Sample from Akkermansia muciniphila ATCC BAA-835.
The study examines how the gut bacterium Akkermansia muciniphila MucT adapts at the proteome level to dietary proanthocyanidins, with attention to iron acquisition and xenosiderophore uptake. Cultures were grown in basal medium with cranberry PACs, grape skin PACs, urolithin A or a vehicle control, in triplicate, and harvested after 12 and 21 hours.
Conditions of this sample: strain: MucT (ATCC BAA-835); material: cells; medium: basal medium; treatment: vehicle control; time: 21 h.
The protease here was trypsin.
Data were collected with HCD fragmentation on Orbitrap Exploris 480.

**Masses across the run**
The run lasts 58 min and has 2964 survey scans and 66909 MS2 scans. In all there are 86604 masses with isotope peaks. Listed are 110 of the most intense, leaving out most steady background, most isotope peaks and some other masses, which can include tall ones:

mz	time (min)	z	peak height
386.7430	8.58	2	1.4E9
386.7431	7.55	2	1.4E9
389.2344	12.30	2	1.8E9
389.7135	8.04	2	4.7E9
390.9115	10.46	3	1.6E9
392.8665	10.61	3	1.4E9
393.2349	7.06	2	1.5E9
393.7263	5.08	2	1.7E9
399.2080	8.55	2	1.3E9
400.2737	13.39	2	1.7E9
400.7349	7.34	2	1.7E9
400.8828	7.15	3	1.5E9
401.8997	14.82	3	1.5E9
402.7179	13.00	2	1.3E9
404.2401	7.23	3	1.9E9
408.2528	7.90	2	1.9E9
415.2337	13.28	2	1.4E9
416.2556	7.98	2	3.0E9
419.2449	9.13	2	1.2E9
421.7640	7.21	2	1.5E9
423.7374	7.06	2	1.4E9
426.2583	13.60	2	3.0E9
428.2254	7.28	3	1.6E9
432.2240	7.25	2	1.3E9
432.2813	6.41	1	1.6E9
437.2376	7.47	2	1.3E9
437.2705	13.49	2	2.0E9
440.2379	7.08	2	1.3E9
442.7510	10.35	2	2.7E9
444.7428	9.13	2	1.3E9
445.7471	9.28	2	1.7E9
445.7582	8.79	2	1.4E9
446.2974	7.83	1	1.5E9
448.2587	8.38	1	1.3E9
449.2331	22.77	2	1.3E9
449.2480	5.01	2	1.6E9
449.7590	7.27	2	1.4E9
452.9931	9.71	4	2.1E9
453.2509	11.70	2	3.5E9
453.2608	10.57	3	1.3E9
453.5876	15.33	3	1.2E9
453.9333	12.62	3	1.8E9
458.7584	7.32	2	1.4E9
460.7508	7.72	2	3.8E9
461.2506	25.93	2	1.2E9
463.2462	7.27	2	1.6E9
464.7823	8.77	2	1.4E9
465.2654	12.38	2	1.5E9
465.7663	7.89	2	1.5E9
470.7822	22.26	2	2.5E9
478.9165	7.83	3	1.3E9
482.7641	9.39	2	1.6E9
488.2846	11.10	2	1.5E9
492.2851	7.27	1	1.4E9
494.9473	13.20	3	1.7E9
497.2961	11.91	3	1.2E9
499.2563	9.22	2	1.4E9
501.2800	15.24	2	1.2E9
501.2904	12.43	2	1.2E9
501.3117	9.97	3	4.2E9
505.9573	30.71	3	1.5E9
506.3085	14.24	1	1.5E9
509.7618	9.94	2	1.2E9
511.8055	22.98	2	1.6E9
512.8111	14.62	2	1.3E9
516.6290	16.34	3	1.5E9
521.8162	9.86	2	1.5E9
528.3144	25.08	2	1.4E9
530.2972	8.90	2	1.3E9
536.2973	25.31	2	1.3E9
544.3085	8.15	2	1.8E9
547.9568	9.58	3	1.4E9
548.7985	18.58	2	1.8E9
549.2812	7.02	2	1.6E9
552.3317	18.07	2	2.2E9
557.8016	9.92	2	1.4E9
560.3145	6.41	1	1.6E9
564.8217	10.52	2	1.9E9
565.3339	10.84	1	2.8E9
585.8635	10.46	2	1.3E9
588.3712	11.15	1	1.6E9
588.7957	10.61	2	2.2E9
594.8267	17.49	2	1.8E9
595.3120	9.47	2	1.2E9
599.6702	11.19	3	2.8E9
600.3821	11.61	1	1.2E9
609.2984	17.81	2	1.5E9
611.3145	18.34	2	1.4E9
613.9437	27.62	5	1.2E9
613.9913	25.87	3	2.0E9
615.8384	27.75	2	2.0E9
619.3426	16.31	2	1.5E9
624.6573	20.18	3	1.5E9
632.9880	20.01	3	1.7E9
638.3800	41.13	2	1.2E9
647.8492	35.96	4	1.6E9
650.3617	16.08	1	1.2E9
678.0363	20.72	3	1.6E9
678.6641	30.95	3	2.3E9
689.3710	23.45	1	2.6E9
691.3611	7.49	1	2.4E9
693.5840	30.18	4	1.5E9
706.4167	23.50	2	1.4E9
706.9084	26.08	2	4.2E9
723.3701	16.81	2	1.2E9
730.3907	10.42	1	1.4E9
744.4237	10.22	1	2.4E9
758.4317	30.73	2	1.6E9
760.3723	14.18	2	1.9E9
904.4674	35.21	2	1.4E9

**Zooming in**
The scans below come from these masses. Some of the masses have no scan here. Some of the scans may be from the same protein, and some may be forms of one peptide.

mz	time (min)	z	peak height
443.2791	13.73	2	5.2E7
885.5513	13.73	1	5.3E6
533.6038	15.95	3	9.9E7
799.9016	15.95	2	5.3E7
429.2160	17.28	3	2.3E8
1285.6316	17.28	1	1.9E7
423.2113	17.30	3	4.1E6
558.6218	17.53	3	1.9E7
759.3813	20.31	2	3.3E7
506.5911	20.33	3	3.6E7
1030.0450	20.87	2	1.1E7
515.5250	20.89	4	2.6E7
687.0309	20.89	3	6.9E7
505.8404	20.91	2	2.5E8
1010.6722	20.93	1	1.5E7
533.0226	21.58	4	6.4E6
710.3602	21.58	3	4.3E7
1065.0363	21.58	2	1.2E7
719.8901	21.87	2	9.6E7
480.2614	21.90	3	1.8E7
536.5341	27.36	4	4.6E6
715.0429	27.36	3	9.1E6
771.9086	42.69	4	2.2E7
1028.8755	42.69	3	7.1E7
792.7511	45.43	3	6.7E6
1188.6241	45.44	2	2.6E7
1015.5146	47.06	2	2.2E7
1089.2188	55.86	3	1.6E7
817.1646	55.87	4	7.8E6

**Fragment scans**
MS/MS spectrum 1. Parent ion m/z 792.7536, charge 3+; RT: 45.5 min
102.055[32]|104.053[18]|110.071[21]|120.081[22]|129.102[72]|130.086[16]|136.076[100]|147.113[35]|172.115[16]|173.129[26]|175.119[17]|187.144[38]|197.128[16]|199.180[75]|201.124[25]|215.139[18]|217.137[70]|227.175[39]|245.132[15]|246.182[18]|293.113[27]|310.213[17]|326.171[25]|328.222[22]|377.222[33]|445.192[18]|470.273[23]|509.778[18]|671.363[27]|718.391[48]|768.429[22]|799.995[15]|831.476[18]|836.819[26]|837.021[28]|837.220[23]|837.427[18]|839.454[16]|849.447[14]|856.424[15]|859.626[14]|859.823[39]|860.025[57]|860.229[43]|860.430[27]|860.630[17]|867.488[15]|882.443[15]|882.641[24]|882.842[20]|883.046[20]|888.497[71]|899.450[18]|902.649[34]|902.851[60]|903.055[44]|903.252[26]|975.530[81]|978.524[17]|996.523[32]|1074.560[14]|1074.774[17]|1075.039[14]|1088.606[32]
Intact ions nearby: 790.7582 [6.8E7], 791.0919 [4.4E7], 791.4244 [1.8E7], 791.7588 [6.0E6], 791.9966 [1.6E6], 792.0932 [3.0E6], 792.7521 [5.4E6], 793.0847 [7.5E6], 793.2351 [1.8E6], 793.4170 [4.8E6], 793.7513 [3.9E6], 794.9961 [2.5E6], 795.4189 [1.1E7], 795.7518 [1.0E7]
Proposed peptide: IITVEDPVEYELSGINQVMVK
Posterior probability: 0.99
Protein: Type II secretion system protein E (Amuc_1586, B2ULL9)
Fragment matches:
imm(E)	102.055
imm(M)	104.053
y1-H2O	129.102
y1-NH3	130.086
imm(Y)	136.076
y1	147.113
a2	199.180
b2	227.175
y2	246.182
b3-H2O	310.213
int. PVE	326.171
b3	328.222
y3	377.222
int. TVED	445.192
b6	671.363
y6	718.391
y7	831.476
b8	867.488
y8	888.497
y9	975.530
b9	996.523
y10	1088.606

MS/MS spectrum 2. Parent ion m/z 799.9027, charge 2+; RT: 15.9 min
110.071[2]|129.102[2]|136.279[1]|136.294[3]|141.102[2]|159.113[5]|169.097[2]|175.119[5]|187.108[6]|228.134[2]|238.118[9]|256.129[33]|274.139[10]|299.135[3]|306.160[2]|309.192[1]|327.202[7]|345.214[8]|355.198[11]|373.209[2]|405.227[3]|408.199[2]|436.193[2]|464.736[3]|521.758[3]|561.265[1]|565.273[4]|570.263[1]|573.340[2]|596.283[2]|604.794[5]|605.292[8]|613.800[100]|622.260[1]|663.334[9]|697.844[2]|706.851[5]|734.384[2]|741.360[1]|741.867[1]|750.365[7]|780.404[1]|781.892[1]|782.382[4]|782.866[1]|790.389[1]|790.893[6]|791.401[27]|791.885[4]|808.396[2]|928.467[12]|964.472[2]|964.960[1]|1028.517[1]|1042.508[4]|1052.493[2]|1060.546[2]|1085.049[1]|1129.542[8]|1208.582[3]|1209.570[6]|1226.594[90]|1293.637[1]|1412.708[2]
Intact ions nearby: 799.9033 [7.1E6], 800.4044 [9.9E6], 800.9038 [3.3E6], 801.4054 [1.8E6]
Proposed peptide: VSSVPSNHGESIVMR
Posterior probability: 0.99
Protein: Type II secretion system protein E (Amuc_1586, B2ULL9)
Fragment matches:
imm(H)	110.071
a2	159.113
b2-H2O	169.097
y1	175.119
b2	187.108
b3-H2O	256.129
b3	274.139
int. PSN	299.135
y2	306.160
a4	345.214
b4-H2O	355.198
b4	373.209
y3	405.227
int. PSNH	436.193
y8++	464.736
y9++	521.758
y10++	565.273
y11-H2O++	604.794
y11-NH3++	605.292
y11++	613.800
int. PSNHGE	622.260
y12++	663.334
y13-H2O++	697.844
y13++	706.851
y6	734.384
y14-H2O++	741.360
y14-H2O++ iso1	741.867
y14++	750.365
a8	780.404
b8-H2O	790.389
parent-H2O++	790.893
y7	791.401
b8	808.396
y8	928.467
y9	1042.508
y10	1129.542
y11-H2O	1208.582
y11-NH3	1209.570
y11	1226.594
b13	1293.637

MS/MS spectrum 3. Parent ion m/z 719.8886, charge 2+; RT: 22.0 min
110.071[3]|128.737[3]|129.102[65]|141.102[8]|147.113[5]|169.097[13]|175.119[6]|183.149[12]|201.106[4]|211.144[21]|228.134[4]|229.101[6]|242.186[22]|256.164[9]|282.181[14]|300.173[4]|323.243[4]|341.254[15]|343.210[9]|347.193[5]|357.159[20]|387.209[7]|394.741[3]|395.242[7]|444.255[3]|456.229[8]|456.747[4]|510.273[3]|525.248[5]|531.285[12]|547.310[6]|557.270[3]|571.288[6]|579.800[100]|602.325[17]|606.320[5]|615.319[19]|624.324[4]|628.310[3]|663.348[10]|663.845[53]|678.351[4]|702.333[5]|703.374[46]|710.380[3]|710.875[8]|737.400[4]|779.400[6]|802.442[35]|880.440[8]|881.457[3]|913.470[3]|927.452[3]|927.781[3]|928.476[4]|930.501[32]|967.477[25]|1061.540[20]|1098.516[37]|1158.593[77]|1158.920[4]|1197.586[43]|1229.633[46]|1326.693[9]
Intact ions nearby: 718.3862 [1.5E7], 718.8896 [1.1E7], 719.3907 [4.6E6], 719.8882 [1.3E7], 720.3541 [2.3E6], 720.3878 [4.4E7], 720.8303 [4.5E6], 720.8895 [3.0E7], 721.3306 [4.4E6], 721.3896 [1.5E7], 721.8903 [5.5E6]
Proposed peptide: LKVMSTTMSIAEK
Posterior probability: 0.99
Protein: Type II secretion system protein E (Amuc_1586, B2ULL9)
Fragment matches:
y1-H2O	129.102
y1	147.113
b2	242.186
b3-H2O	323.243
b3	341.254
y3	347.193
y5	547.310
y12++	663.348
y6	678.351
parent-H2O++	710.875
y7	779.400
y8	880.440
y9	967.477
y10	1098.516
y11	1197.586

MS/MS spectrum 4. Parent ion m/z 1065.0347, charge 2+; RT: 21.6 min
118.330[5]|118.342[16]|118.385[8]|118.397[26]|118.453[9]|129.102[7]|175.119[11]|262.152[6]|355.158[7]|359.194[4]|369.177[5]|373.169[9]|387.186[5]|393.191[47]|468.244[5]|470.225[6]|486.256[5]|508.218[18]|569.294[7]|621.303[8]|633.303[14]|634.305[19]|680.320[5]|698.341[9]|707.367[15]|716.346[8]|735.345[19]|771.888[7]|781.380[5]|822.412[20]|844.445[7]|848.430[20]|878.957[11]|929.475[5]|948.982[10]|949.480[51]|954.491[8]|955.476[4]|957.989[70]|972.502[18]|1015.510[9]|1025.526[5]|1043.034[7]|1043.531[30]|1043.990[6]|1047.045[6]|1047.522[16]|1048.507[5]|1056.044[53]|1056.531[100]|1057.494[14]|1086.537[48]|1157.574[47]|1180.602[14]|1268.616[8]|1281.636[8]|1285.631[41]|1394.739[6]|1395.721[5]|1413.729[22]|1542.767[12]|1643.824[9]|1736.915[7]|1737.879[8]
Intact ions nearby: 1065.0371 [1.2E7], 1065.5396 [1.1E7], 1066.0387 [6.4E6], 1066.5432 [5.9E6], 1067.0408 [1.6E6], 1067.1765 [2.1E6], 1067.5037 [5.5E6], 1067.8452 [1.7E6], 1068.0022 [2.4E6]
Proposed peptide: VDGTLTEKQAHTLNIDMSR
Posterior probability: 0.99
Protein: Type II secretion system protein E (Amuc_1586, B2ULL9)
Fragment matches:
y1	175.119
y2	262.152
b4-H2O	355.158
int. TEK	359.194
b4	373.169
int. DGTL	387.186
y3	393.191
b5-H2O	468.244
b5	486.256
y4	508.218
b6-H2O	569.294
y5	621.303
b7-H2O	698.341
y12++	707.367
b7	716.346
y6	735.345
y13++	771.888
y14++	822.412
b8	844.445
y7	848.430
y15++	878.957
y16++	929.475
y17-H2O++	948.982
y8	949.480
b9-H2O	954.491
b9-NH3	955.476
y17++	957.989
b9	972.502
y18++	1015.510
b10-H2O	1025.526
b10	1043.531
parent-H2O++	1056.044
parent-NH3++	1056.531
y9	1086.537
y10	1157.574
b11	1180.602
y11-NH3	1268.616
b12	1281.636
y11	1285.631
b13	1394.739
y12-H2O	1395.721
y12	1413.729
y13	1542.767
y14	1643.824

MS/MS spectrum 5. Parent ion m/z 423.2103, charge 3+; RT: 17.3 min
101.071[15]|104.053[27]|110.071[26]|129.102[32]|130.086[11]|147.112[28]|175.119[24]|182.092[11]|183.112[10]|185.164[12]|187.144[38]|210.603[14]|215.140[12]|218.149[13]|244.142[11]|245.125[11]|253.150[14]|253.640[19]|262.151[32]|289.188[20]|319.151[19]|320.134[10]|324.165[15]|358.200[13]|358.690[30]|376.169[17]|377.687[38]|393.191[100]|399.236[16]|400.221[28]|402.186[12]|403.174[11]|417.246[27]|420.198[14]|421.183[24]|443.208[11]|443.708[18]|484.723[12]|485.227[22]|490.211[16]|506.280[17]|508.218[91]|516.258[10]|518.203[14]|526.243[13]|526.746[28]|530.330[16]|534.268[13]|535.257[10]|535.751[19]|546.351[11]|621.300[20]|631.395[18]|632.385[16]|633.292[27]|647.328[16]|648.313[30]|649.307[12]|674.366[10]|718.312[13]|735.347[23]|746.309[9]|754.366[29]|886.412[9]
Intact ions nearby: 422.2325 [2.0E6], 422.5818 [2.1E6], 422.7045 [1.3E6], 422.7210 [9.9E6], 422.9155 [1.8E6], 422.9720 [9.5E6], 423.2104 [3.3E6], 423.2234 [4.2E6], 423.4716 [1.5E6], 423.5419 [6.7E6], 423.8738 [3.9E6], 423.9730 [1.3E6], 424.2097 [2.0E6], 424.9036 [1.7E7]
Relative to scan 4, the neutral mass is about 861.45 Da lighter. The peaks in common include that scan's y1, y2, y3, y4, y5 and y6. Moved by the same mass: that scan's b12 to 420.198 (b4 here).
Proposed peptide: QAHT(-h2o)LNIDMSR
Posterior probability: 0.90
Protein: Type II secretion system protein E (Amuc_1586, B2ULL9)
Fragment matches:
a1	101.071
imm(M)	104.053
imm(H)	110.071
y1	175.119
b2-H2O	182.092
b4++	210.603
y2-H2O	244.142
y2-NH3	245.125
y2	262.151
b3-H2O	319.151
b3-NH3	320.134
b6++	324.165
y3-NH3	376.169
y3	393.191
b4-H2O	402.186
b4-NH3	403.174
b4	420.198
y4-H2O	490.211
y4	508.218
b5-NH3	516.258
y5	621.300
b6	647.328
y6-NH3	718.312
y6	735.347

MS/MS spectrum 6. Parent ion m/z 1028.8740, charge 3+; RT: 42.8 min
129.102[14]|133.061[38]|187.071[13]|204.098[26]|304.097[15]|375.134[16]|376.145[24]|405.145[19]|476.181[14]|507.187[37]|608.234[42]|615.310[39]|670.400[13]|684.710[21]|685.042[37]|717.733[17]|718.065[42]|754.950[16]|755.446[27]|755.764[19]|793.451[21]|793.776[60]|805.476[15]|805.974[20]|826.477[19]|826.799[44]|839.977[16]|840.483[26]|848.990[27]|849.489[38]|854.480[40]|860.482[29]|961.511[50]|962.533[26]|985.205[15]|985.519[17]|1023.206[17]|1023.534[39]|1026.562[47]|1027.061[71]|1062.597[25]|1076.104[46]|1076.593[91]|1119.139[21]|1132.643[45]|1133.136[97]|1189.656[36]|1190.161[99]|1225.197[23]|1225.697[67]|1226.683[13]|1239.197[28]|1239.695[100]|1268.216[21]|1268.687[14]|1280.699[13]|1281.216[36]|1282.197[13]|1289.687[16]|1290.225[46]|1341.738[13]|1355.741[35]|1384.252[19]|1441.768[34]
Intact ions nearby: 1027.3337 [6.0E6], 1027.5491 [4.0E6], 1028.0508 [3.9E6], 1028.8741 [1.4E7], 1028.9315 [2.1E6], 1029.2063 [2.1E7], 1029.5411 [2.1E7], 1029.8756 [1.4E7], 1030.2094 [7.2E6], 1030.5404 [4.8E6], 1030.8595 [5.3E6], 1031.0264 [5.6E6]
Proposed peptide: TLREDGVRKVLAGLTSPEEVLNVTMGDAN
Posterior probability: 0.90
Protein: Type II secretion system protein E (Amuc_1586, B2ULL9)
Fragment matches:
y1	133.061
y2-NH3	187.071
y2	204.098
int. MGD	304.097
int. MGDA	375.134
y4	376.145
int. TMGD	405.145
y5	507.187
y6	608.234
b5	615.310
b14++	754.950
b14++ iso1	755.446
b15++	805.476
b15++ iso1	805.974
b16-H2O++	839.977
b16-NH3++	840.483
b16++	848.990
b16++ iso1	849.489
parent-NH3+++	1023.206
parent-NH3+++ iso1	1023.534
b19++	1026.562
b19++ iso1	1027.061
b21++	1132.643
b21++ iso1	1133.136
b22++	1189.656
b22++ iso1	1190.161
b23++	1239.197
b24-H2O++	1280.699

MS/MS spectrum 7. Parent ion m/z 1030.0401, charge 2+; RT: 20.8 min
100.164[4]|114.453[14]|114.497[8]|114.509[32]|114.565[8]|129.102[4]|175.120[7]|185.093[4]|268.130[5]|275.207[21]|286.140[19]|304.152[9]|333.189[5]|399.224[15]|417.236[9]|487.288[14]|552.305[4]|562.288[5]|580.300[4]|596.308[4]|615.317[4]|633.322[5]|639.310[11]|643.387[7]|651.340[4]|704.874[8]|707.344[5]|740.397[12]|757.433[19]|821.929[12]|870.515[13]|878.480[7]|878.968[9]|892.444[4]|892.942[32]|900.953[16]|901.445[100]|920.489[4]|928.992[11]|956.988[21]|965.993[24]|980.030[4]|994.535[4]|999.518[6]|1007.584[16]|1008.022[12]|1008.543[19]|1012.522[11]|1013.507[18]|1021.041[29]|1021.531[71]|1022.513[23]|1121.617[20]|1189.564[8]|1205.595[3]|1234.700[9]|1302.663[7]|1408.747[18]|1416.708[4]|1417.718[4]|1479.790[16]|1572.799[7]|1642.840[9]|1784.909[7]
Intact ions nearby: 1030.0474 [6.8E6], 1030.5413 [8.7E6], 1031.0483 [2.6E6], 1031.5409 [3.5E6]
Proposed peptide: TTTLYAC(pam)LNHINRPDKK
Posterior probability: 0.90
Protein: Type II secretion system protein E (Amuc_1586, B2ULL9)
Fragment matches:
y1-H2O	129.102
b2-H2O	185.093
y2	275.207
b3-H2O	286.140
b3	304.152
b4-H2O	399.224
b4	417.236
y4	487.288
y9-H2O++	552.305
b5-H2O	562.288
b5	580.300
b6-H2O	633.322
y5	643.387
b6	651.340
y11++	704.874
y12++	740.397
y6	757.433
y13++	821.929
y7	870.515
y14++	878.480
b15++	892.942
y15-NH3++	920.489
y15++	928.992
b16++	956.988
y8	1007.584
parent-H2O++	1021.041
parent-NH3++	1021.531
y9	1121.617
b10	1189.564
y10	1234.700
b11	1302.663
y11	1408.747
b12	1416.708
b12 iso1	1417.718
y12	1479.790
b13	1572.799
y13	1642.840

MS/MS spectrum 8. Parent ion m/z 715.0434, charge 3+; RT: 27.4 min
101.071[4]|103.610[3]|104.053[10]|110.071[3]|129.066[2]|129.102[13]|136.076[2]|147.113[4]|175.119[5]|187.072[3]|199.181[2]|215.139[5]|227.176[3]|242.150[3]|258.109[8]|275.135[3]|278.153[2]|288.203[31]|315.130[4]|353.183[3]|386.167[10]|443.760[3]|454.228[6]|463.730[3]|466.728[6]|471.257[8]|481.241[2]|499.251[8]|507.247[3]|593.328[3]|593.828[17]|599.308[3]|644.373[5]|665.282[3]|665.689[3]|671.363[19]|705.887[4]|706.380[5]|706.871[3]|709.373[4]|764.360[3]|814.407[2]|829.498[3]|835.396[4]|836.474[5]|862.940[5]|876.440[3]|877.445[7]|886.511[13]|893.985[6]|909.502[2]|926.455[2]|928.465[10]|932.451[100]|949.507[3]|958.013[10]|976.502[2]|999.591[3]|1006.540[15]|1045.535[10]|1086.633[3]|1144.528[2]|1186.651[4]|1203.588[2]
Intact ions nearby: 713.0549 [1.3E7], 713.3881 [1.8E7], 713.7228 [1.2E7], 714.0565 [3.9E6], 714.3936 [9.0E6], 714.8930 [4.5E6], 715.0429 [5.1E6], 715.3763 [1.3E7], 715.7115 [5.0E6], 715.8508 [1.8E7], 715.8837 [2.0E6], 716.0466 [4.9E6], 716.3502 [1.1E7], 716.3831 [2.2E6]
Proposed peptide: MPQDGRIQMSIGGKQIDLR
Posterior probability: 0.99
Protein: Type II secretion system protein E (Amuc_1586, B2ULL9)
Fragment matches:
imm(Q)	101.071
imm(M)	104.053
y1	175.119
y2	288.203
y8++	443.760
b8++	463.730
y5	644.373
y18+++	671.363
parent-NH3+++	709.373
b15++	814.407
y7	829.498
y15++	836.474
y8	886.511
y16++	893.985
b8	926.455
b17++	928.465
y17-NH3++	949.507
y17++	958.013
b18-NH3++	976.502
y9	999.591
y18++	1006.540
y10	1086.633
b10	1144.528

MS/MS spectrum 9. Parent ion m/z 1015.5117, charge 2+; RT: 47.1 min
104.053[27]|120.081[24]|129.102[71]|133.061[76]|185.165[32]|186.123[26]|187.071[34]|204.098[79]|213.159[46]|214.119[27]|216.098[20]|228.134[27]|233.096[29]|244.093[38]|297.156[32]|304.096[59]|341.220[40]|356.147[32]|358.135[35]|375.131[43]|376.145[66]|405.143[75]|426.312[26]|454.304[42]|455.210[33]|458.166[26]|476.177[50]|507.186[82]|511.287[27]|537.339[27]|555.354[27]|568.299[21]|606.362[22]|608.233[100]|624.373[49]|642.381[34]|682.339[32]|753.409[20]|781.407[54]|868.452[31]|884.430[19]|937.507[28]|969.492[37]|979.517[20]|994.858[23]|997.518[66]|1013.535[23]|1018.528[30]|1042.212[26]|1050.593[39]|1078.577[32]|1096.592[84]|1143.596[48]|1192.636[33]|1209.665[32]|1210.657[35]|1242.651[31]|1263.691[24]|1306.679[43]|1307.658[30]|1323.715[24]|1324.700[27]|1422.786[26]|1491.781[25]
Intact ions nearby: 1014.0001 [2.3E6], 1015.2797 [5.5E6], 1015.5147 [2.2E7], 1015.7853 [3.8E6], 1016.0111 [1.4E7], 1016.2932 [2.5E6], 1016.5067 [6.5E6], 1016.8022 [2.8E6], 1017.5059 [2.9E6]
Relative to scan 6, this peptide measures about 1054.59 Da lighter. The peaks in common include that scan's y1, y2, y4, y5 and y6.
Proposed peptide: VLAGLTSPEEVLNVTMGDAN
Posterior probability: 0.99
Protein: Type II secretion system protein E (Amuc_1586, B2ULL9)
Fragment matches:
imm(M)	104.053
y1	133.061
a2	185.165
int. NV-CO	186.123
y2-NH3	187.071
y2	204.098
b2	213.159
int. NV	214.119
int. LN	228.134
int. TM	233.096
int. GDA	244.093
int. MGD	304.096
b4	341.220
int. PEE	356.147
y4-H2O	358.135
int. MGDA	375.131
y4	376.145
int. TMGD	405.143
b5	454.304
int. PEEV	455.210
y5	507.186
b6-H2O	537.339
b6	555.354
int. PEEVL	568.299
y6	608.233
b7-H2O	624.373
b7	642.381
int. PEEVLN	682.339
b10-H2O	979.517
b10	997.518
b11-H2O	1078.577
b11	1096.592
b12	1209.665
b13-NH3	1306.679
b13	1323.715
b14	1422.786

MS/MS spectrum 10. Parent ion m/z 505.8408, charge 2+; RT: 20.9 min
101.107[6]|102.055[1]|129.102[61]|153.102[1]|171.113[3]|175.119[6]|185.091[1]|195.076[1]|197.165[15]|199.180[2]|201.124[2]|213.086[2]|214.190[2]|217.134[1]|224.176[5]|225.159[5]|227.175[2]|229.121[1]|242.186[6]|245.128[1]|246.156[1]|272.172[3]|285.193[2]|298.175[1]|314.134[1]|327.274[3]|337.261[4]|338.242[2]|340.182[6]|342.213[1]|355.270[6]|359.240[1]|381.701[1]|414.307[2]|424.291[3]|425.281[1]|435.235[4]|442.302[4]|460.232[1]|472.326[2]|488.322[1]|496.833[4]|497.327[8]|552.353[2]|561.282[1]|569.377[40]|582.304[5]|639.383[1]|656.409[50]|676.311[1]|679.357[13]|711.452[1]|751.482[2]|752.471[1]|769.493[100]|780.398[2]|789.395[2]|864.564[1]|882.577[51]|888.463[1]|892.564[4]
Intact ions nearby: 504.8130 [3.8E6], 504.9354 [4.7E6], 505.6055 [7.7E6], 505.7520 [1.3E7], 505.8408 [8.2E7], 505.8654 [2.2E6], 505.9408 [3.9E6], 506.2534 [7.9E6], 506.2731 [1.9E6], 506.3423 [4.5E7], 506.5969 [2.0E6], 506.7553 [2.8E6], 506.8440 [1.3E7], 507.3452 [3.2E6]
Proposed peptide: KLLSPIIAR
Posterior probability: 0.99
Protein: Type II secretion system protein E (Amuc_1586, B2ULL9)
Fragment matches:
a1	101.107
y1	175.119
int. SP	185.091
int. LL-CO	199.180
int. LS	201.124
a2	214.190
b2-H2O	224.176
b2-NH3	225.159
int. LL	227.175
b2	242.186
y2	246.156
y5++	285.193
int. LSP	298.175
a3	327.274
b3-H2O	337.261
b3-NH3	338.242
y3-NH3	342.213
b3	355.270
y3	359.240
a4	414.307
b4-H2O	424.291
b4	442.302
y4	472.326
parent-H2O++	496.833
parent-NH3++	497.327
y5-NH3	552.353
y5	569.377
y6-NH3	639.383
y6	656.409
y7-H2O	751.482
y7-NH3	752.471
y7	769.493
y8-H2O	864.564
y8	882.577
Apparently also in the isolation window: VEVNGKVIDTPGMR [z=3] - y4 460.232, y5 561.282, y6 676.311, y7 789.395, y8 888.463

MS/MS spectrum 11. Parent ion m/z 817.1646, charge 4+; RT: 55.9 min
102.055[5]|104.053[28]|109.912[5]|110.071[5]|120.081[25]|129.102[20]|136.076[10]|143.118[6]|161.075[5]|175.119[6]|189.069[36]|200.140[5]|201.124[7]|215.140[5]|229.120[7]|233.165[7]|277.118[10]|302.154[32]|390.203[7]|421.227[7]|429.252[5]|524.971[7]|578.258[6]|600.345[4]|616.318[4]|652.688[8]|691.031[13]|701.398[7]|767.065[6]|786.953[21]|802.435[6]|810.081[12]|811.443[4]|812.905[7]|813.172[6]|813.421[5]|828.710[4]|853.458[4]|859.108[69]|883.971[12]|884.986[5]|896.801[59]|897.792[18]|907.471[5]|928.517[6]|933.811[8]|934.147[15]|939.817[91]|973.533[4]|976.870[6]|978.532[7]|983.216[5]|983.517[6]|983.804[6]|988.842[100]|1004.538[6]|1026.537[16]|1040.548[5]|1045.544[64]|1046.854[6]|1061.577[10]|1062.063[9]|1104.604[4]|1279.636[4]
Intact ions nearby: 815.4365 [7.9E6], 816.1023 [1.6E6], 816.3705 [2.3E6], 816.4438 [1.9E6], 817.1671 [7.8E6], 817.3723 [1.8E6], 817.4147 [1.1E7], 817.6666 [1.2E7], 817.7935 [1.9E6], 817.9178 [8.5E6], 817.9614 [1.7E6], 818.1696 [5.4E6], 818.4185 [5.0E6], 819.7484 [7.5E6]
Proposed peptide: MGLFEIFEIDDEVRRMINENLTSPQLR
Posterior probability: 0.99
Protein: Type II secretion system protein E (Amuc_1586, B2ULL9)
Fragment matches:
imm(E)	102.055
imm(M)	104.053
imm(F)	120.081
a2	161.075
y1	175.119
b2	189.069
int. ID-CO	201.124
int. LT	215.140
int. ID	229.120
int. FE	277.118
b3	302.154
int. LFE	390.203
b5	578.258
y5	600.345
y16+++	652.688
y17+++	691.031
y6	701.398
y19+++	767.065
y20+++	810.081
parent-NH3++++	812.905
y21+++	859.108
y22+++	896.801
y8	928.517
y23+++	939.817
y16++	978.532
y24+++	988.842
y25+++	1026.537
y9-NH3	1040.548
y26+++	1045.544
y21-NH3++	1279.636

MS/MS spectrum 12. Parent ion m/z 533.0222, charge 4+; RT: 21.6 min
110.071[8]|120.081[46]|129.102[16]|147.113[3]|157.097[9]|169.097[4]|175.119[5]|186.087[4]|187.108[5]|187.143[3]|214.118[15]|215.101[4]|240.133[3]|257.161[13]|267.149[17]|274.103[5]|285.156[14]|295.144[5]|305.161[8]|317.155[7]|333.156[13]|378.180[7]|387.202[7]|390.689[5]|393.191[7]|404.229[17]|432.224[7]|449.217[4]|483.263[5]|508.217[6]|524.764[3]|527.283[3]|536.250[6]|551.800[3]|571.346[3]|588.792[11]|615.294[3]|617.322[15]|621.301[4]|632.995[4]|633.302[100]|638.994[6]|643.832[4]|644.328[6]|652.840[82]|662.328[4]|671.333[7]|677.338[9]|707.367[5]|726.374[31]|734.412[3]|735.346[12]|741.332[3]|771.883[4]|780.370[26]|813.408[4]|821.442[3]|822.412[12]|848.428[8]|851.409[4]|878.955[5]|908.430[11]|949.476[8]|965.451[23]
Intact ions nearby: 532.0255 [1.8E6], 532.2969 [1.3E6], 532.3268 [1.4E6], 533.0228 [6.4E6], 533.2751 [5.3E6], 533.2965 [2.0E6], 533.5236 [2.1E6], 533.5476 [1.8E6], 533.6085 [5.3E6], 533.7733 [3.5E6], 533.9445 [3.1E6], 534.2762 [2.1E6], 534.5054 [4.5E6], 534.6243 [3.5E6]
The same neutral mass as scan 4, at another charge and at about the same time. The peaks in common include scan 4's y5, y6, y7, y8, y12++, y13++, y14++ and y15++.
Proposed peptide: VDGTLTEKQAHTLNIDMSR
Posterior probability: 0.99
Protein: Type II secretion system protein E (Amuc_1586, B2ULL9)
Fragment matches:
imm(H)	110.071
y1	175.119
a2	187.108
b2	215.101
y3	393.191
y4	508.217
y5	621.301
y17+++	638.994
y18+++	677.338
y12++	707.367
y6	735.346
y13++	771.883
y14-H2O++	813.408
y14++	822.412
y7	848.428
y15++	878.955
y8	949.476

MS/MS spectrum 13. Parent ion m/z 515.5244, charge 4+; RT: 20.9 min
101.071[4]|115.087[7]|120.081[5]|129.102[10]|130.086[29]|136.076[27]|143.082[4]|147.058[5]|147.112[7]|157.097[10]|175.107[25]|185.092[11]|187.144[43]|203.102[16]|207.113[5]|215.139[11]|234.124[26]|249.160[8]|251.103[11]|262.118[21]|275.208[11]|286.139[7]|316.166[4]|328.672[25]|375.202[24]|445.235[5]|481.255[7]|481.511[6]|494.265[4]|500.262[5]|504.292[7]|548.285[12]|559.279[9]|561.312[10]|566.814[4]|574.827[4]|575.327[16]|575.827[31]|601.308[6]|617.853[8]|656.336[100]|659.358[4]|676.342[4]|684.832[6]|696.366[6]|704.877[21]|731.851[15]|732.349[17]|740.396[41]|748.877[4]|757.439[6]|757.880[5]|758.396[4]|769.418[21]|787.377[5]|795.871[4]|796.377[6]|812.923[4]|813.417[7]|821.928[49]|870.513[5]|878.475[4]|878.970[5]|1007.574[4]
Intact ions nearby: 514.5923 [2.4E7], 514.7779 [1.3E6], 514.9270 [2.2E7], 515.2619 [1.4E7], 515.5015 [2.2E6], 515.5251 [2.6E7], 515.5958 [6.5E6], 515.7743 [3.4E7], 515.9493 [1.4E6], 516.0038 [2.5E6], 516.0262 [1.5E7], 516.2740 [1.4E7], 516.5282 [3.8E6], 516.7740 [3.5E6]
The same neutral mass as scan 7, in a different charge state and at about the same time. Recurring here: that scan's y2, y6, y7, y8, y11++, y12++, y13++ and y14++.
Proposed peptide: TTTLYAC(pam)LNHINRPDKK
Posterior probability: 0.75
Alternative assignments: another sequence or form, probability 0.25
Protein: Type II secretion system protein E (Amuc_1586, B2ULL9), if the peptide is right
Fragment matches:
y1-H2O	129.102
y1-NH3	130.086
imm(Y)	136.076
y1	147.112
a2	175.107
b2-H2O	185.092
b2	203.102
y2	275.208
b3-H2O	286.139
y8++	504.292
y13+++	548.285
y9++	561.312
y10++	617.853
y11-NH3++	696.366
y11++	704.877
y12++	740.396
y6	757.439
y13-H2O++	812.923
y13-NH3++	813.417
y13++	821.928
y7	870.513
y14++	878.475
y14++ iso1	878.970
y8	1007.574

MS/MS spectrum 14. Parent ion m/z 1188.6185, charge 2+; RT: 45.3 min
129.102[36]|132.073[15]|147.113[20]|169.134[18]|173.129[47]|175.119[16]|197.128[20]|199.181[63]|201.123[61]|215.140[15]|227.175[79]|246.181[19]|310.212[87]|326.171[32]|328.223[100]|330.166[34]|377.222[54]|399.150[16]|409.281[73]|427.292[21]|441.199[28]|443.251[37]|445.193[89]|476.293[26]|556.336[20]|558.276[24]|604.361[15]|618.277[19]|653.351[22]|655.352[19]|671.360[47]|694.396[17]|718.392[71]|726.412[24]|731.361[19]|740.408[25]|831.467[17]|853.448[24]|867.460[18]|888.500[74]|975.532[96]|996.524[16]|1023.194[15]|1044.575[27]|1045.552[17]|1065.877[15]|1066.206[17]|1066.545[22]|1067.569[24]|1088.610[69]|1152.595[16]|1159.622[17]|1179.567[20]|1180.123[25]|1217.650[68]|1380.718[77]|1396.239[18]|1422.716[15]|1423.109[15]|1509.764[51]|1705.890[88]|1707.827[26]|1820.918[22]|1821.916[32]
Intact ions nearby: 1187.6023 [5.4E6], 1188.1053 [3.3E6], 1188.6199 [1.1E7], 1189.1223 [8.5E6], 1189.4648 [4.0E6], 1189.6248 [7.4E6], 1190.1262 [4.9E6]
Same neutral mass as scan 1, in a different charge state and at about the same time. The peaks in common include scan 1's y1, y2, y3, y6, y7, y8, y9 and y10.
Proposed peptide: IITVEDPVEYELSGINQVMVK
Posterior probability: 0.99
Protein: Type II secretion system protein E (Amuc_1586, B2ULL9)
Fragment matches:
y1-H2O	129.102
y1	147.113
int. PV-CO	169.134
int. TV-CO	173.129
int. PV	197.128
a2	199.181
int. TV	201.123
int. IT	215.140
b2	227.175
y2	246.181
b3-H2O	310.212
int. PVE	326.171
b3	328.223
int. TVE	330.166
y3	377.222
b4-H2O	409.281
b4	427.292
int. VEDP	441.199
int. ITVE	443.251
int. TVED	445.193
y4	476.293
b5	556.336
int. PVEYE	618.277
b6-H2O	653.351
b6	671.360
y6	718.392
int. PVEYEL	731.361
y7	831.467
y15++	853.448
y8	888.500
y9	975.532
b9	996.524
y19-H2O++	1066.545
y10	1088.610
parent-NH3++	1180.123
y11	1217.650
y12	1380.718
y13	1509.764
y15	1705.890
y16	1820.918
y16 iso1	1821.916

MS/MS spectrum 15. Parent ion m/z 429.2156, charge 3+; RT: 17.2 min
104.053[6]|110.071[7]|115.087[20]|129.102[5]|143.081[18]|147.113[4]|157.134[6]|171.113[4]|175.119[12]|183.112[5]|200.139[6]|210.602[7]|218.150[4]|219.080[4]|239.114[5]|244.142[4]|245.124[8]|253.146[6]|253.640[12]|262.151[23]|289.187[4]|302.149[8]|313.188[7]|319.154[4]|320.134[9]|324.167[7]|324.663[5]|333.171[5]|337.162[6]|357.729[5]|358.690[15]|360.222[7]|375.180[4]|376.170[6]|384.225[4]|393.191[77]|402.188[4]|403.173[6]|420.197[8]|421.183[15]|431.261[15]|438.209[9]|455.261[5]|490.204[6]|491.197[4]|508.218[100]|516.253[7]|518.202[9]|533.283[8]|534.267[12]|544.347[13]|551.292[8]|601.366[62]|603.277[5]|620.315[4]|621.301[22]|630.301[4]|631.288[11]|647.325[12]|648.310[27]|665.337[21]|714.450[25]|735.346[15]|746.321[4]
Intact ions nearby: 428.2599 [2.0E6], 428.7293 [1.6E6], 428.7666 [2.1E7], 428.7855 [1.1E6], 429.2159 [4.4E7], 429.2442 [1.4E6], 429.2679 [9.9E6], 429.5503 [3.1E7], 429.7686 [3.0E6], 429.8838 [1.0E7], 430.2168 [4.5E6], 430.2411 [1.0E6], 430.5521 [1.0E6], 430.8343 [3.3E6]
Relative to scan 5, this peptide measures about 18.02 Da heavier. The peaks in common include scan 5's y1, y2, y3, y4, y5 and y6. Moved by the same mass, divided by the ion's charge: that scan's b4 to 438.209, b6 to 665.337, b6++ to 333.171.
Proposed peptide: QAHTLNIDMSR
Posterior probability: 0.99
Protein: Type II secretion system protein E (Amuc_1586, B2ULL9)
Fragment matches:
imm(M)	104.053
imm(H)	110.071
y1	175.119
b4-H2O++	210.602
int. MS	219.080
int. HT	239.114
y2-H2O	244.142
y2-NH3	245.124
y2	262.151
y5-H2O++	302.149
b3-H2O	319.154
b3-NH3	320.134
b6-H2O++	324.167
b6++	333.171
b3	337.162
y3-H2O	375.180
y3	393.191
b4-H2O	420.197
b4-NH3	421.183
b4	438.209
y4-H2O	490.204
y4	508.218
b5-H2O	533.283
b5-NH3	534.267
b5	551.292
y5	621.301
b6-H2O	647.325
b6-NH3	648.310
b6	665.337
y6	735.346
Apparently also in the isolation window: AALGLAAAAK [z=2] - b2 143.081, y1 147.113, y2 218.150, y3 289.187, b4 313.188, y4 360.222, y5 431.261, y6 544.347, y7 601.366, y8 714.450

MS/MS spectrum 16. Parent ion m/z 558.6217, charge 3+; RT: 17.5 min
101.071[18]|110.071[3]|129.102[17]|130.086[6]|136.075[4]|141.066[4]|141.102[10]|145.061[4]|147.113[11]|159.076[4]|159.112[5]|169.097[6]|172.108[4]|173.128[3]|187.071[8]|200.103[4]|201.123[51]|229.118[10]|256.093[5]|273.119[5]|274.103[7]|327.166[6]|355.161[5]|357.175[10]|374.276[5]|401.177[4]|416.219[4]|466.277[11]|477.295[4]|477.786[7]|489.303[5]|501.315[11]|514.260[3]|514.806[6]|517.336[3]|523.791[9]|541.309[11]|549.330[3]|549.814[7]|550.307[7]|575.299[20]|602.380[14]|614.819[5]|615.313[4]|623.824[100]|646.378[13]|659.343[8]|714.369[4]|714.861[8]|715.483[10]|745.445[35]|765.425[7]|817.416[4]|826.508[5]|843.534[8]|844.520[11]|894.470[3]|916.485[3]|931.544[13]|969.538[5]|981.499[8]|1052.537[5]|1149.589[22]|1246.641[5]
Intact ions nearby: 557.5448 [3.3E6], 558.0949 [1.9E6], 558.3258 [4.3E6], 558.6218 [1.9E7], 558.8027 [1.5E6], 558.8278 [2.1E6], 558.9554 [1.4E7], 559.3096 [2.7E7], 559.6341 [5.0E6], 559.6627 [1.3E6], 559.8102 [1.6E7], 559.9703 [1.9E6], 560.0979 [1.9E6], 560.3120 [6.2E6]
Proposed peptide: RMPQDGRIQMSIGGK
Posterior probability: 0.60
Alternative assignments: another sequence or form, probability 0.40
Protein: Type II secretion system protein E (Amuc_1586, B2ULL9), if the peptide is right
Fragment matches:
imm(Q)	101.071
y1-H2O	129.102
y1-NH3	130.086
y1	147.113
y10++	523.791

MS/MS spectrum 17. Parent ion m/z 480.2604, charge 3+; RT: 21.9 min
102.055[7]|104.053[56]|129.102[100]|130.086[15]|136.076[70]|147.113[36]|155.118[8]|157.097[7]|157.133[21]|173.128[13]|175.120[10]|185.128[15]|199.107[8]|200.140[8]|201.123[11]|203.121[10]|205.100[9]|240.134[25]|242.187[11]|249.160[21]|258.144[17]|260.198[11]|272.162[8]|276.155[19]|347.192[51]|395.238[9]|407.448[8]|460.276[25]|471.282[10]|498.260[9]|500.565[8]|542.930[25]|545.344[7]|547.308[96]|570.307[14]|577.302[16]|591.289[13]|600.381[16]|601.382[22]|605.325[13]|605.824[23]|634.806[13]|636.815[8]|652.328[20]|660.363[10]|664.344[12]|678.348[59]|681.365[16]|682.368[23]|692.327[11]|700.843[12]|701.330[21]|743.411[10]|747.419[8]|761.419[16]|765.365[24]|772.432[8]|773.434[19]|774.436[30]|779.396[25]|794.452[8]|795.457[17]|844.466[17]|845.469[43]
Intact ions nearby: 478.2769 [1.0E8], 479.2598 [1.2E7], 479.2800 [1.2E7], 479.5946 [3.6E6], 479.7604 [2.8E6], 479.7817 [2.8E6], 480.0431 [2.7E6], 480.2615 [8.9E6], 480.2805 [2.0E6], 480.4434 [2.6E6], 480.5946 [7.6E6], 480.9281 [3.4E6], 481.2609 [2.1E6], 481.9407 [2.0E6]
The same neutral mass as scan 3, at another charge and at about the same time. The peaks in common include scan 3's b2, y1, y3, y5, y6 and y7.
Proposed peptide: LKVMSTTMSIAEK
Posterior probability: 0.99
Protein: Type II secretion system protein E (Amuc_1586, B2ULL9)
Fragment matches:
imm(E)	102.055
imm(M)	104.053
y1-H2O	129.102
y1-NH3	130.086
y1	147.113
b2	242.187
y2-H2O	258.144
int. SIA	272.162
y2	276.155
y3	347.192
y4	460.276
y5	547.308
y6	678.348
b7-H2O	743.411
b7	761.419
y7	779.396

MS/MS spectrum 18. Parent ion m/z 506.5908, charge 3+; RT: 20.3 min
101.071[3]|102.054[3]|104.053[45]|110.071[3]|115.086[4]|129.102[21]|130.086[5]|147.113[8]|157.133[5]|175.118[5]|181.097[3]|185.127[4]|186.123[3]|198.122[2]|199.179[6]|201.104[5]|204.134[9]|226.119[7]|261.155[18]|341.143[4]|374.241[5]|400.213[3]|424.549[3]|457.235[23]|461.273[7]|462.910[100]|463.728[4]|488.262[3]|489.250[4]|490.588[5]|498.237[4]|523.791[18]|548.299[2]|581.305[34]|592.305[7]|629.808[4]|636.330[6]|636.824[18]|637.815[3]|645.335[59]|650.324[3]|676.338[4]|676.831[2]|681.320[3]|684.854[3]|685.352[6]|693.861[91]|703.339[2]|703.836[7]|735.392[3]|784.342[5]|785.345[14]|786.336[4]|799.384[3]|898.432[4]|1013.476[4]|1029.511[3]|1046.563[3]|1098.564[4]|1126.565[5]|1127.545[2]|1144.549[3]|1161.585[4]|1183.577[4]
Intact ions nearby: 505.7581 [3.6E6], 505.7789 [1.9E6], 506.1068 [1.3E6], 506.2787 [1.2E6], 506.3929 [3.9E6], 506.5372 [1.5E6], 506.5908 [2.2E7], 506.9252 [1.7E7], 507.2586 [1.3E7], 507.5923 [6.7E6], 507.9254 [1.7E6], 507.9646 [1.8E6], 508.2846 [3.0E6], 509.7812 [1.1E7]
Relative to scan 8, this peptide measures about 625.36 Da lighter. Shared peaks include scan 8's b8++. Moved by the same mass, divided by the ion's charge: scan 8's y7 to 204.134 (y2 here), y8 to 261.155 (y3 here), y9 to 374.241 (y4 here), y10 to 461.273 (y5 here), y15++ to 523.791 (y10++ here).
Proposed peptide: MPQDGRIQMSIGGK
Posterior probability: 0.99
Protein: Type II secretion system protein E (Amuc_1586, B2ULL9)
Fragment matches:
imm(Q)	101.071
imm(M)	104.053
y1-H2O	129.102
y1-NH3	130.086
y1	147.113
y2-H2O	186.123
int. PQ-CO	198.122
a2	201.104
y2	204.134
int. PQ	226.119
y3	261.155
int. PQD	341.143
y4	374.241
y5	461.273
y13+++	462.910
b8++	463.728
y10++	523.791
y11++	581.305
y12-H2O++	636.330
y12-NH3++	636.824
y12++	645.335
y13-H2O++	684.854
y13-NH3++	685.352
y13++	693.861
y7-NH3	703.339

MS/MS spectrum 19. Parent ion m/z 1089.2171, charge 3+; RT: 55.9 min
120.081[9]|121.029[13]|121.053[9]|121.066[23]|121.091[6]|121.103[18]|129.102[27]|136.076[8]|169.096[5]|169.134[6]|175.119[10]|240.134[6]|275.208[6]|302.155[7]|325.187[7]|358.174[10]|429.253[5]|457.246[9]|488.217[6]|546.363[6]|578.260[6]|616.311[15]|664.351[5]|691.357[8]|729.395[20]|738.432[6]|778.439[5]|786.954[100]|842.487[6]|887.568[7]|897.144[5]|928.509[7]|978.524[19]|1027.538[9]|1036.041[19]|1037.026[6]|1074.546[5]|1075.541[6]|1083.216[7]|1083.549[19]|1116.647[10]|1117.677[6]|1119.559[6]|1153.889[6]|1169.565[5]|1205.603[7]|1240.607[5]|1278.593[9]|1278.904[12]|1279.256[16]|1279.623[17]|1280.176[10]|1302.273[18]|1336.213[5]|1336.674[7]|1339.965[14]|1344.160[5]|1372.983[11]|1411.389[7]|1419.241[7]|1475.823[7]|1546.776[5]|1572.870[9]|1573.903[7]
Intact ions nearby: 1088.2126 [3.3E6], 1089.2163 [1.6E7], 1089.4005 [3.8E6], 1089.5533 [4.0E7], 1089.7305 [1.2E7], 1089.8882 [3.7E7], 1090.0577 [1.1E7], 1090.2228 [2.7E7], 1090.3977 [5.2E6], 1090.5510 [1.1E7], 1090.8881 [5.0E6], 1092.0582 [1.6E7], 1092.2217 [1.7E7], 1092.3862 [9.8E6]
Same neutral mass as scan 11, at another charge and at about the same time. Recurring here: scan 11's b3, b5, y1, y8 and y16++.
Proposed peptide: MGLFEIFEIDDEVRRMINENLTSPQLR
Posterior probability: 0.90
Protein: Type II secretion system protein E (Amuc_1586, B2ULL9)
Fragment matches:
imm(F)	120.081
y1	175.119
b3	302.155
int. MINE	488.217
b5	578.260
b6	691.357
y8	928.509
y16++	978.524
y17-NH3++	1027.538
y17++	1036.041
parent-H2O+++	1083.216
parent-NH3+++	1083.549
b19++	1169.565
y20-H2O++	1205.603
y21-NH3++	1279.623

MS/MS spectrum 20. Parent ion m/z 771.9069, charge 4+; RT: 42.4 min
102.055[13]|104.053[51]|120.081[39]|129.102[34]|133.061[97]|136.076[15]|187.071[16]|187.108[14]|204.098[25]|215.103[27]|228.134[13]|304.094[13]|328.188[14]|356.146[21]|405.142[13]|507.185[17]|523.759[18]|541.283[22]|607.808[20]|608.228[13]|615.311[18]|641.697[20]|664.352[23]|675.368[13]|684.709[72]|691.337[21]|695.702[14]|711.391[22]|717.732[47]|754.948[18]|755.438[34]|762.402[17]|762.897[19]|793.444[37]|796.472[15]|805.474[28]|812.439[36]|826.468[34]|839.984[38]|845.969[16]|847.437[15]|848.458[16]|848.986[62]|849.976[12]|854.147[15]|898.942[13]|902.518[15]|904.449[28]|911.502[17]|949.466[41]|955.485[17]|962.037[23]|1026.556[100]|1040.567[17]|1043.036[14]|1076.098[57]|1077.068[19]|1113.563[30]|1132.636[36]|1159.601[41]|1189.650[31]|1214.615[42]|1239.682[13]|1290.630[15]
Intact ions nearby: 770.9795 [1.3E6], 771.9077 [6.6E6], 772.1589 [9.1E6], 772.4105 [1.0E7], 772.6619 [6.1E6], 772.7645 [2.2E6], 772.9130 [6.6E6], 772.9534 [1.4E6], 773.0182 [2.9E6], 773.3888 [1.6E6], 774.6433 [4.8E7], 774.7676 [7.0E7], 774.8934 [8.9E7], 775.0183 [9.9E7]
Same neutral mass as scan 6, at another charge and at about the same time. Shared peaks include scan 6's b16++, b19++, b21++, b22++, y1, y2, y5 and y6.
Proposed peptide: TLREDGVRKVLAGLTSPEEVLNVTMGDAN
Posterior probability: 0.90
Protein: Type II secretion system protein E (Amuc_1586, B2ULL9)
Fragment matches:
imm(E)	102.055
imm(M)	104.053
y1	133.061
y2-NH3	187.071
y2	204.098
int. LN	228.134
int. PEE	356.146
int. TMGD	405.142
y5	507.185
y6	608.228
b5	615.311
b18+++	641.697
b19+++	684.709
b20+++	717.732
b14++	754.948
b21+++	755.438
b22+++	793.444
b15-H2O++	796.472
b15++	805.474
b23+++	826.468
b16-H2O++	839.984
b16++	848.986
b18++	962.037
b19++	1026.556
b20++	1076.098
b21++	1132.636
b22++	1189.650

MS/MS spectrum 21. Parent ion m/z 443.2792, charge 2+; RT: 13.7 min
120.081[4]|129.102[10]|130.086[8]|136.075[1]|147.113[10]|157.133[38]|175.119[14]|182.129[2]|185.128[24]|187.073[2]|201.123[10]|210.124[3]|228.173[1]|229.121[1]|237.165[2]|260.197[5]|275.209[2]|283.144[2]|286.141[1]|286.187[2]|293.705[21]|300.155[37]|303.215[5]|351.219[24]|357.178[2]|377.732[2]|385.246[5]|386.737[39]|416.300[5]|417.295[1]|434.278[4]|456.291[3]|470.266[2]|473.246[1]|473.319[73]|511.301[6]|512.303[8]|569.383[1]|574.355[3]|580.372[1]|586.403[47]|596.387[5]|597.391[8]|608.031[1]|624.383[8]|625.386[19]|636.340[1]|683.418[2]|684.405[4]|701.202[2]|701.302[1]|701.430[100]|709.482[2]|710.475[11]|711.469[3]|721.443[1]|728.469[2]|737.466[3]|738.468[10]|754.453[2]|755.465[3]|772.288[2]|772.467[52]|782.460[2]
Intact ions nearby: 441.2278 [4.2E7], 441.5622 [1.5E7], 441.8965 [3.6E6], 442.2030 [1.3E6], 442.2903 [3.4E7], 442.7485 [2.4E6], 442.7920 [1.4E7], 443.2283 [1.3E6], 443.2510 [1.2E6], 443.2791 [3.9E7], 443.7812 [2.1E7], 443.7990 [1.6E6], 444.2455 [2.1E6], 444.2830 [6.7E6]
Proposed peptide: LADIGIKR
Posterior probability: 0.99
Protein: Type II secretion system protein E (Amuc_1586, B2ULL9)
Fragment matches:
a2	157.133
y1	175.119
b2	185.128
int. AD	187.073
y4++	237.165
int. DIG	286.141
y2-NH3	286.187
y5++	293.705
b3	300.155
y2	303.215
y6++	351.219
int. ADIG	357.178
y7-H2O++	377.732
y7++	386.737
y3	416.300
parent-H2O++	434.278
y4-NH3	456.291
b5	470.266
y4	473.319
y5	586.403
y6-H2O	683.418
y6-NH3	684.405
y6	701.430
y7-H2O	754.453
y7	772.467

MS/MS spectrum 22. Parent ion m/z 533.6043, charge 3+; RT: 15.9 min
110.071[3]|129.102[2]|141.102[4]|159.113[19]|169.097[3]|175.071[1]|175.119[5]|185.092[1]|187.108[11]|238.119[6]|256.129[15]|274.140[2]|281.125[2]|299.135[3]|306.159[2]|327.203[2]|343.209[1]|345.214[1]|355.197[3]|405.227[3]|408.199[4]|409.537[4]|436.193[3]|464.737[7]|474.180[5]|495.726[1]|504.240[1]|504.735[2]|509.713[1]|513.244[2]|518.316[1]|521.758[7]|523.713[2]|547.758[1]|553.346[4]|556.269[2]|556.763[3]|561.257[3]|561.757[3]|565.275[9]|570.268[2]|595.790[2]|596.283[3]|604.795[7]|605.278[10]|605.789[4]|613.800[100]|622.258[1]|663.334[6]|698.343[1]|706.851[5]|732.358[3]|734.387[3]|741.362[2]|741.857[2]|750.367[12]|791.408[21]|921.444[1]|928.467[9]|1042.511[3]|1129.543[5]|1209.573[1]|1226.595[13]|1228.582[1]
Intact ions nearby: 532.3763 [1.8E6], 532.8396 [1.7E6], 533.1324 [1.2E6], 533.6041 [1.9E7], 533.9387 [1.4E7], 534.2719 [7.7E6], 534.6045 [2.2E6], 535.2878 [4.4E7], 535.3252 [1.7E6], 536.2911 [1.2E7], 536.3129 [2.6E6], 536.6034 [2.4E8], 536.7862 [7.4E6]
The same neutral mass as scan 2, at another charge and at about the same time. Recurring here: scan 2's y9++, y10, y10++, y11, y11++, y12++, y13++ and y14++.
Proposed peptide: VSSVPSNHGESIVMR
Posterior probability: 0.99
Protein: Type II secretion system protein E (Amuc_1586, B2ULL9)
Fragment matches:
imm(H)	110.071
a2	159.113
b2-H2O	169.097
int. SS	175.071
y1	175.119
int. PS	185.092
b2	187.108
b3-H2O	256.129
b3	274.140
int. PSN-H2O	281.125
int. PSN	299.135
y2	306.159
b4-H2O	355.197
y3	405.227
int. PSNH	436.193
y8++	464.737
y9-NH3++	513.244
y4	518.316
y9++	521.758
y10-H2O++	556.269
y10-NH3++	556.763
y10++	565.275
y11-H2O++	604.795
y11++	613.800
int. PSNHGE	622.258
y12++	663.334
y13-NH3++	698.343
y13++	706.851
y6	734.387
y14-H2O++	741.362
y14-NH3++	741.857
y14++	750.367
y7	791.408
y8	928.467
y9	1042.511
y10	1129.543
y11-NH3	1209.573
y11	1226.595

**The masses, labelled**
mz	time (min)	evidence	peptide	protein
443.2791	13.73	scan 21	LADIGIKR	Type II secretion system protein E (B2ULL9)
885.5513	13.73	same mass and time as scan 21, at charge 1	LADIGIKR	Type II secretion system protein E (B2ULL9)
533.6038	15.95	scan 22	VSSVPSNHGESIVMR	Type II secretion system protein E (B2ULL9)
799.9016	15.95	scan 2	VSSVPSNHGESIVMR	Type II secretion system protein E (B2ULL9)
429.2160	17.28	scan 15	QAHTLNIDMSR	Type II secretion system protein E (B2ULL9)
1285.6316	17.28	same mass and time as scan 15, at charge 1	QAHTLNIDMSR	Type II secretion system protein E (B2ULL9)
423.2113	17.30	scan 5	QAHT(-h2o)LNIDMSR	Type II secretion system protein E (B2ULL9)
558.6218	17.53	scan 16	RMPQDGRIQMSIGGK (uncertain)	Type II secretion system protein E (B2ULL9), if the peptide is right
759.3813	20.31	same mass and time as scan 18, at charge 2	MPQDGRIQMSIGGK	Type II secretion system protein E (B2ULL9)
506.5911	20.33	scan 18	MPQDGRIQMSIGGK	Type II secretion system protein E (B2ULL9)
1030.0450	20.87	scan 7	TTTLYAC(pam)LNHINRPDKK	Type II secretion system protein E (B2ULL9)
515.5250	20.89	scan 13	TTTLYAC(pam)LNHINRPDKK (uncertain)	Type II secretion system protein E (B2ULL9), if the peptide is right
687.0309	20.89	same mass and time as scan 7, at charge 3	TTTLYAC(pam)LNHINRPDKK	Type II secretion system protein E (B2ULL9)
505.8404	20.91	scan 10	KLLSPIIAR	Type II secretion system protein E (B2ULL9)
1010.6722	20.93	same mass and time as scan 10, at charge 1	KLLSPIIAR	Type II secretion system protein E (B2ULL9)
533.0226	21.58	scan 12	VDGTLTEKQAHTLNIDMSR	Type II secretion system protein E (B2ULL9)
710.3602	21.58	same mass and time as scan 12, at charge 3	VDGTLTEKQAHTLNIDMSR	Type II secretion system protein E (B2ULL9)
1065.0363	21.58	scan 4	VDGTLTEKQAHTLNIDMSR	Type II secretion system protein E (B2ULL9)
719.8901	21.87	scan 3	LKVMSTTMSIAEK	Type II secretion system protein E (B2ULL9)
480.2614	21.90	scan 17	LKVMSTTMSIAEK	Type II secretion system protein E (B2ULL9)
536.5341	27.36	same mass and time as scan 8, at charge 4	MPQDGRIQMSIGGKQIDLR	Type II secretion system protein E (B2ULL9)
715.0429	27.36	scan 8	MPQDGRIQMSIGGKQIDLR	Type II secretion system protein E (B2ULL9)
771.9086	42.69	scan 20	TLREDGVRKVLAGLTSPEEVLNVTMGDAN	Type II secretion system protein E (B2ULL9)
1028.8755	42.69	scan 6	TLREDGVRKVLAGLTSPEEVLNVTMGDAN	Type II secretion system protein E (B2ULL9)
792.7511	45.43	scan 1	IITVEDPVEYELSGINQVMVK	Type II secretion system protein E (B2ULL9)
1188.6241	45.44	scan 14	IITVEDPVEYELSGINQVMVK	Type II secretion system protein E (B2ULL9)
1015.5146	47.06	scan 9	VLAGLTSPEEVLNVTMGDAN	Type II secretion system protein E (B2ULL9)
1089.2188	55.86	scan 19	MGLFEIFEIDDEVRRMINENLTSPQLR	Type II secretion system protein E (B2ULL9)
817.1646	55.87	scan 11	MGLFEIFEIDDEVRRMINENLTSPQLR	Type II secretion system protein E (B2ULL9)

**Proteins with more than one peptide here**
- Scans 1, 2, 3, 4, 5, 6, 7, 8, 9, 10, 11, 12, 14, 15, 17, 18, 19, 20, 21 and 22: 13 peptides of Type II secretion system protein E (Amuc_1586, B2ULL9). These scans cover residues 207-228, 230-263, 309-346, 408-415, 440-458, 482-508 and 518-546 of its 546 residues. Scans 13 and 16 may belong here too.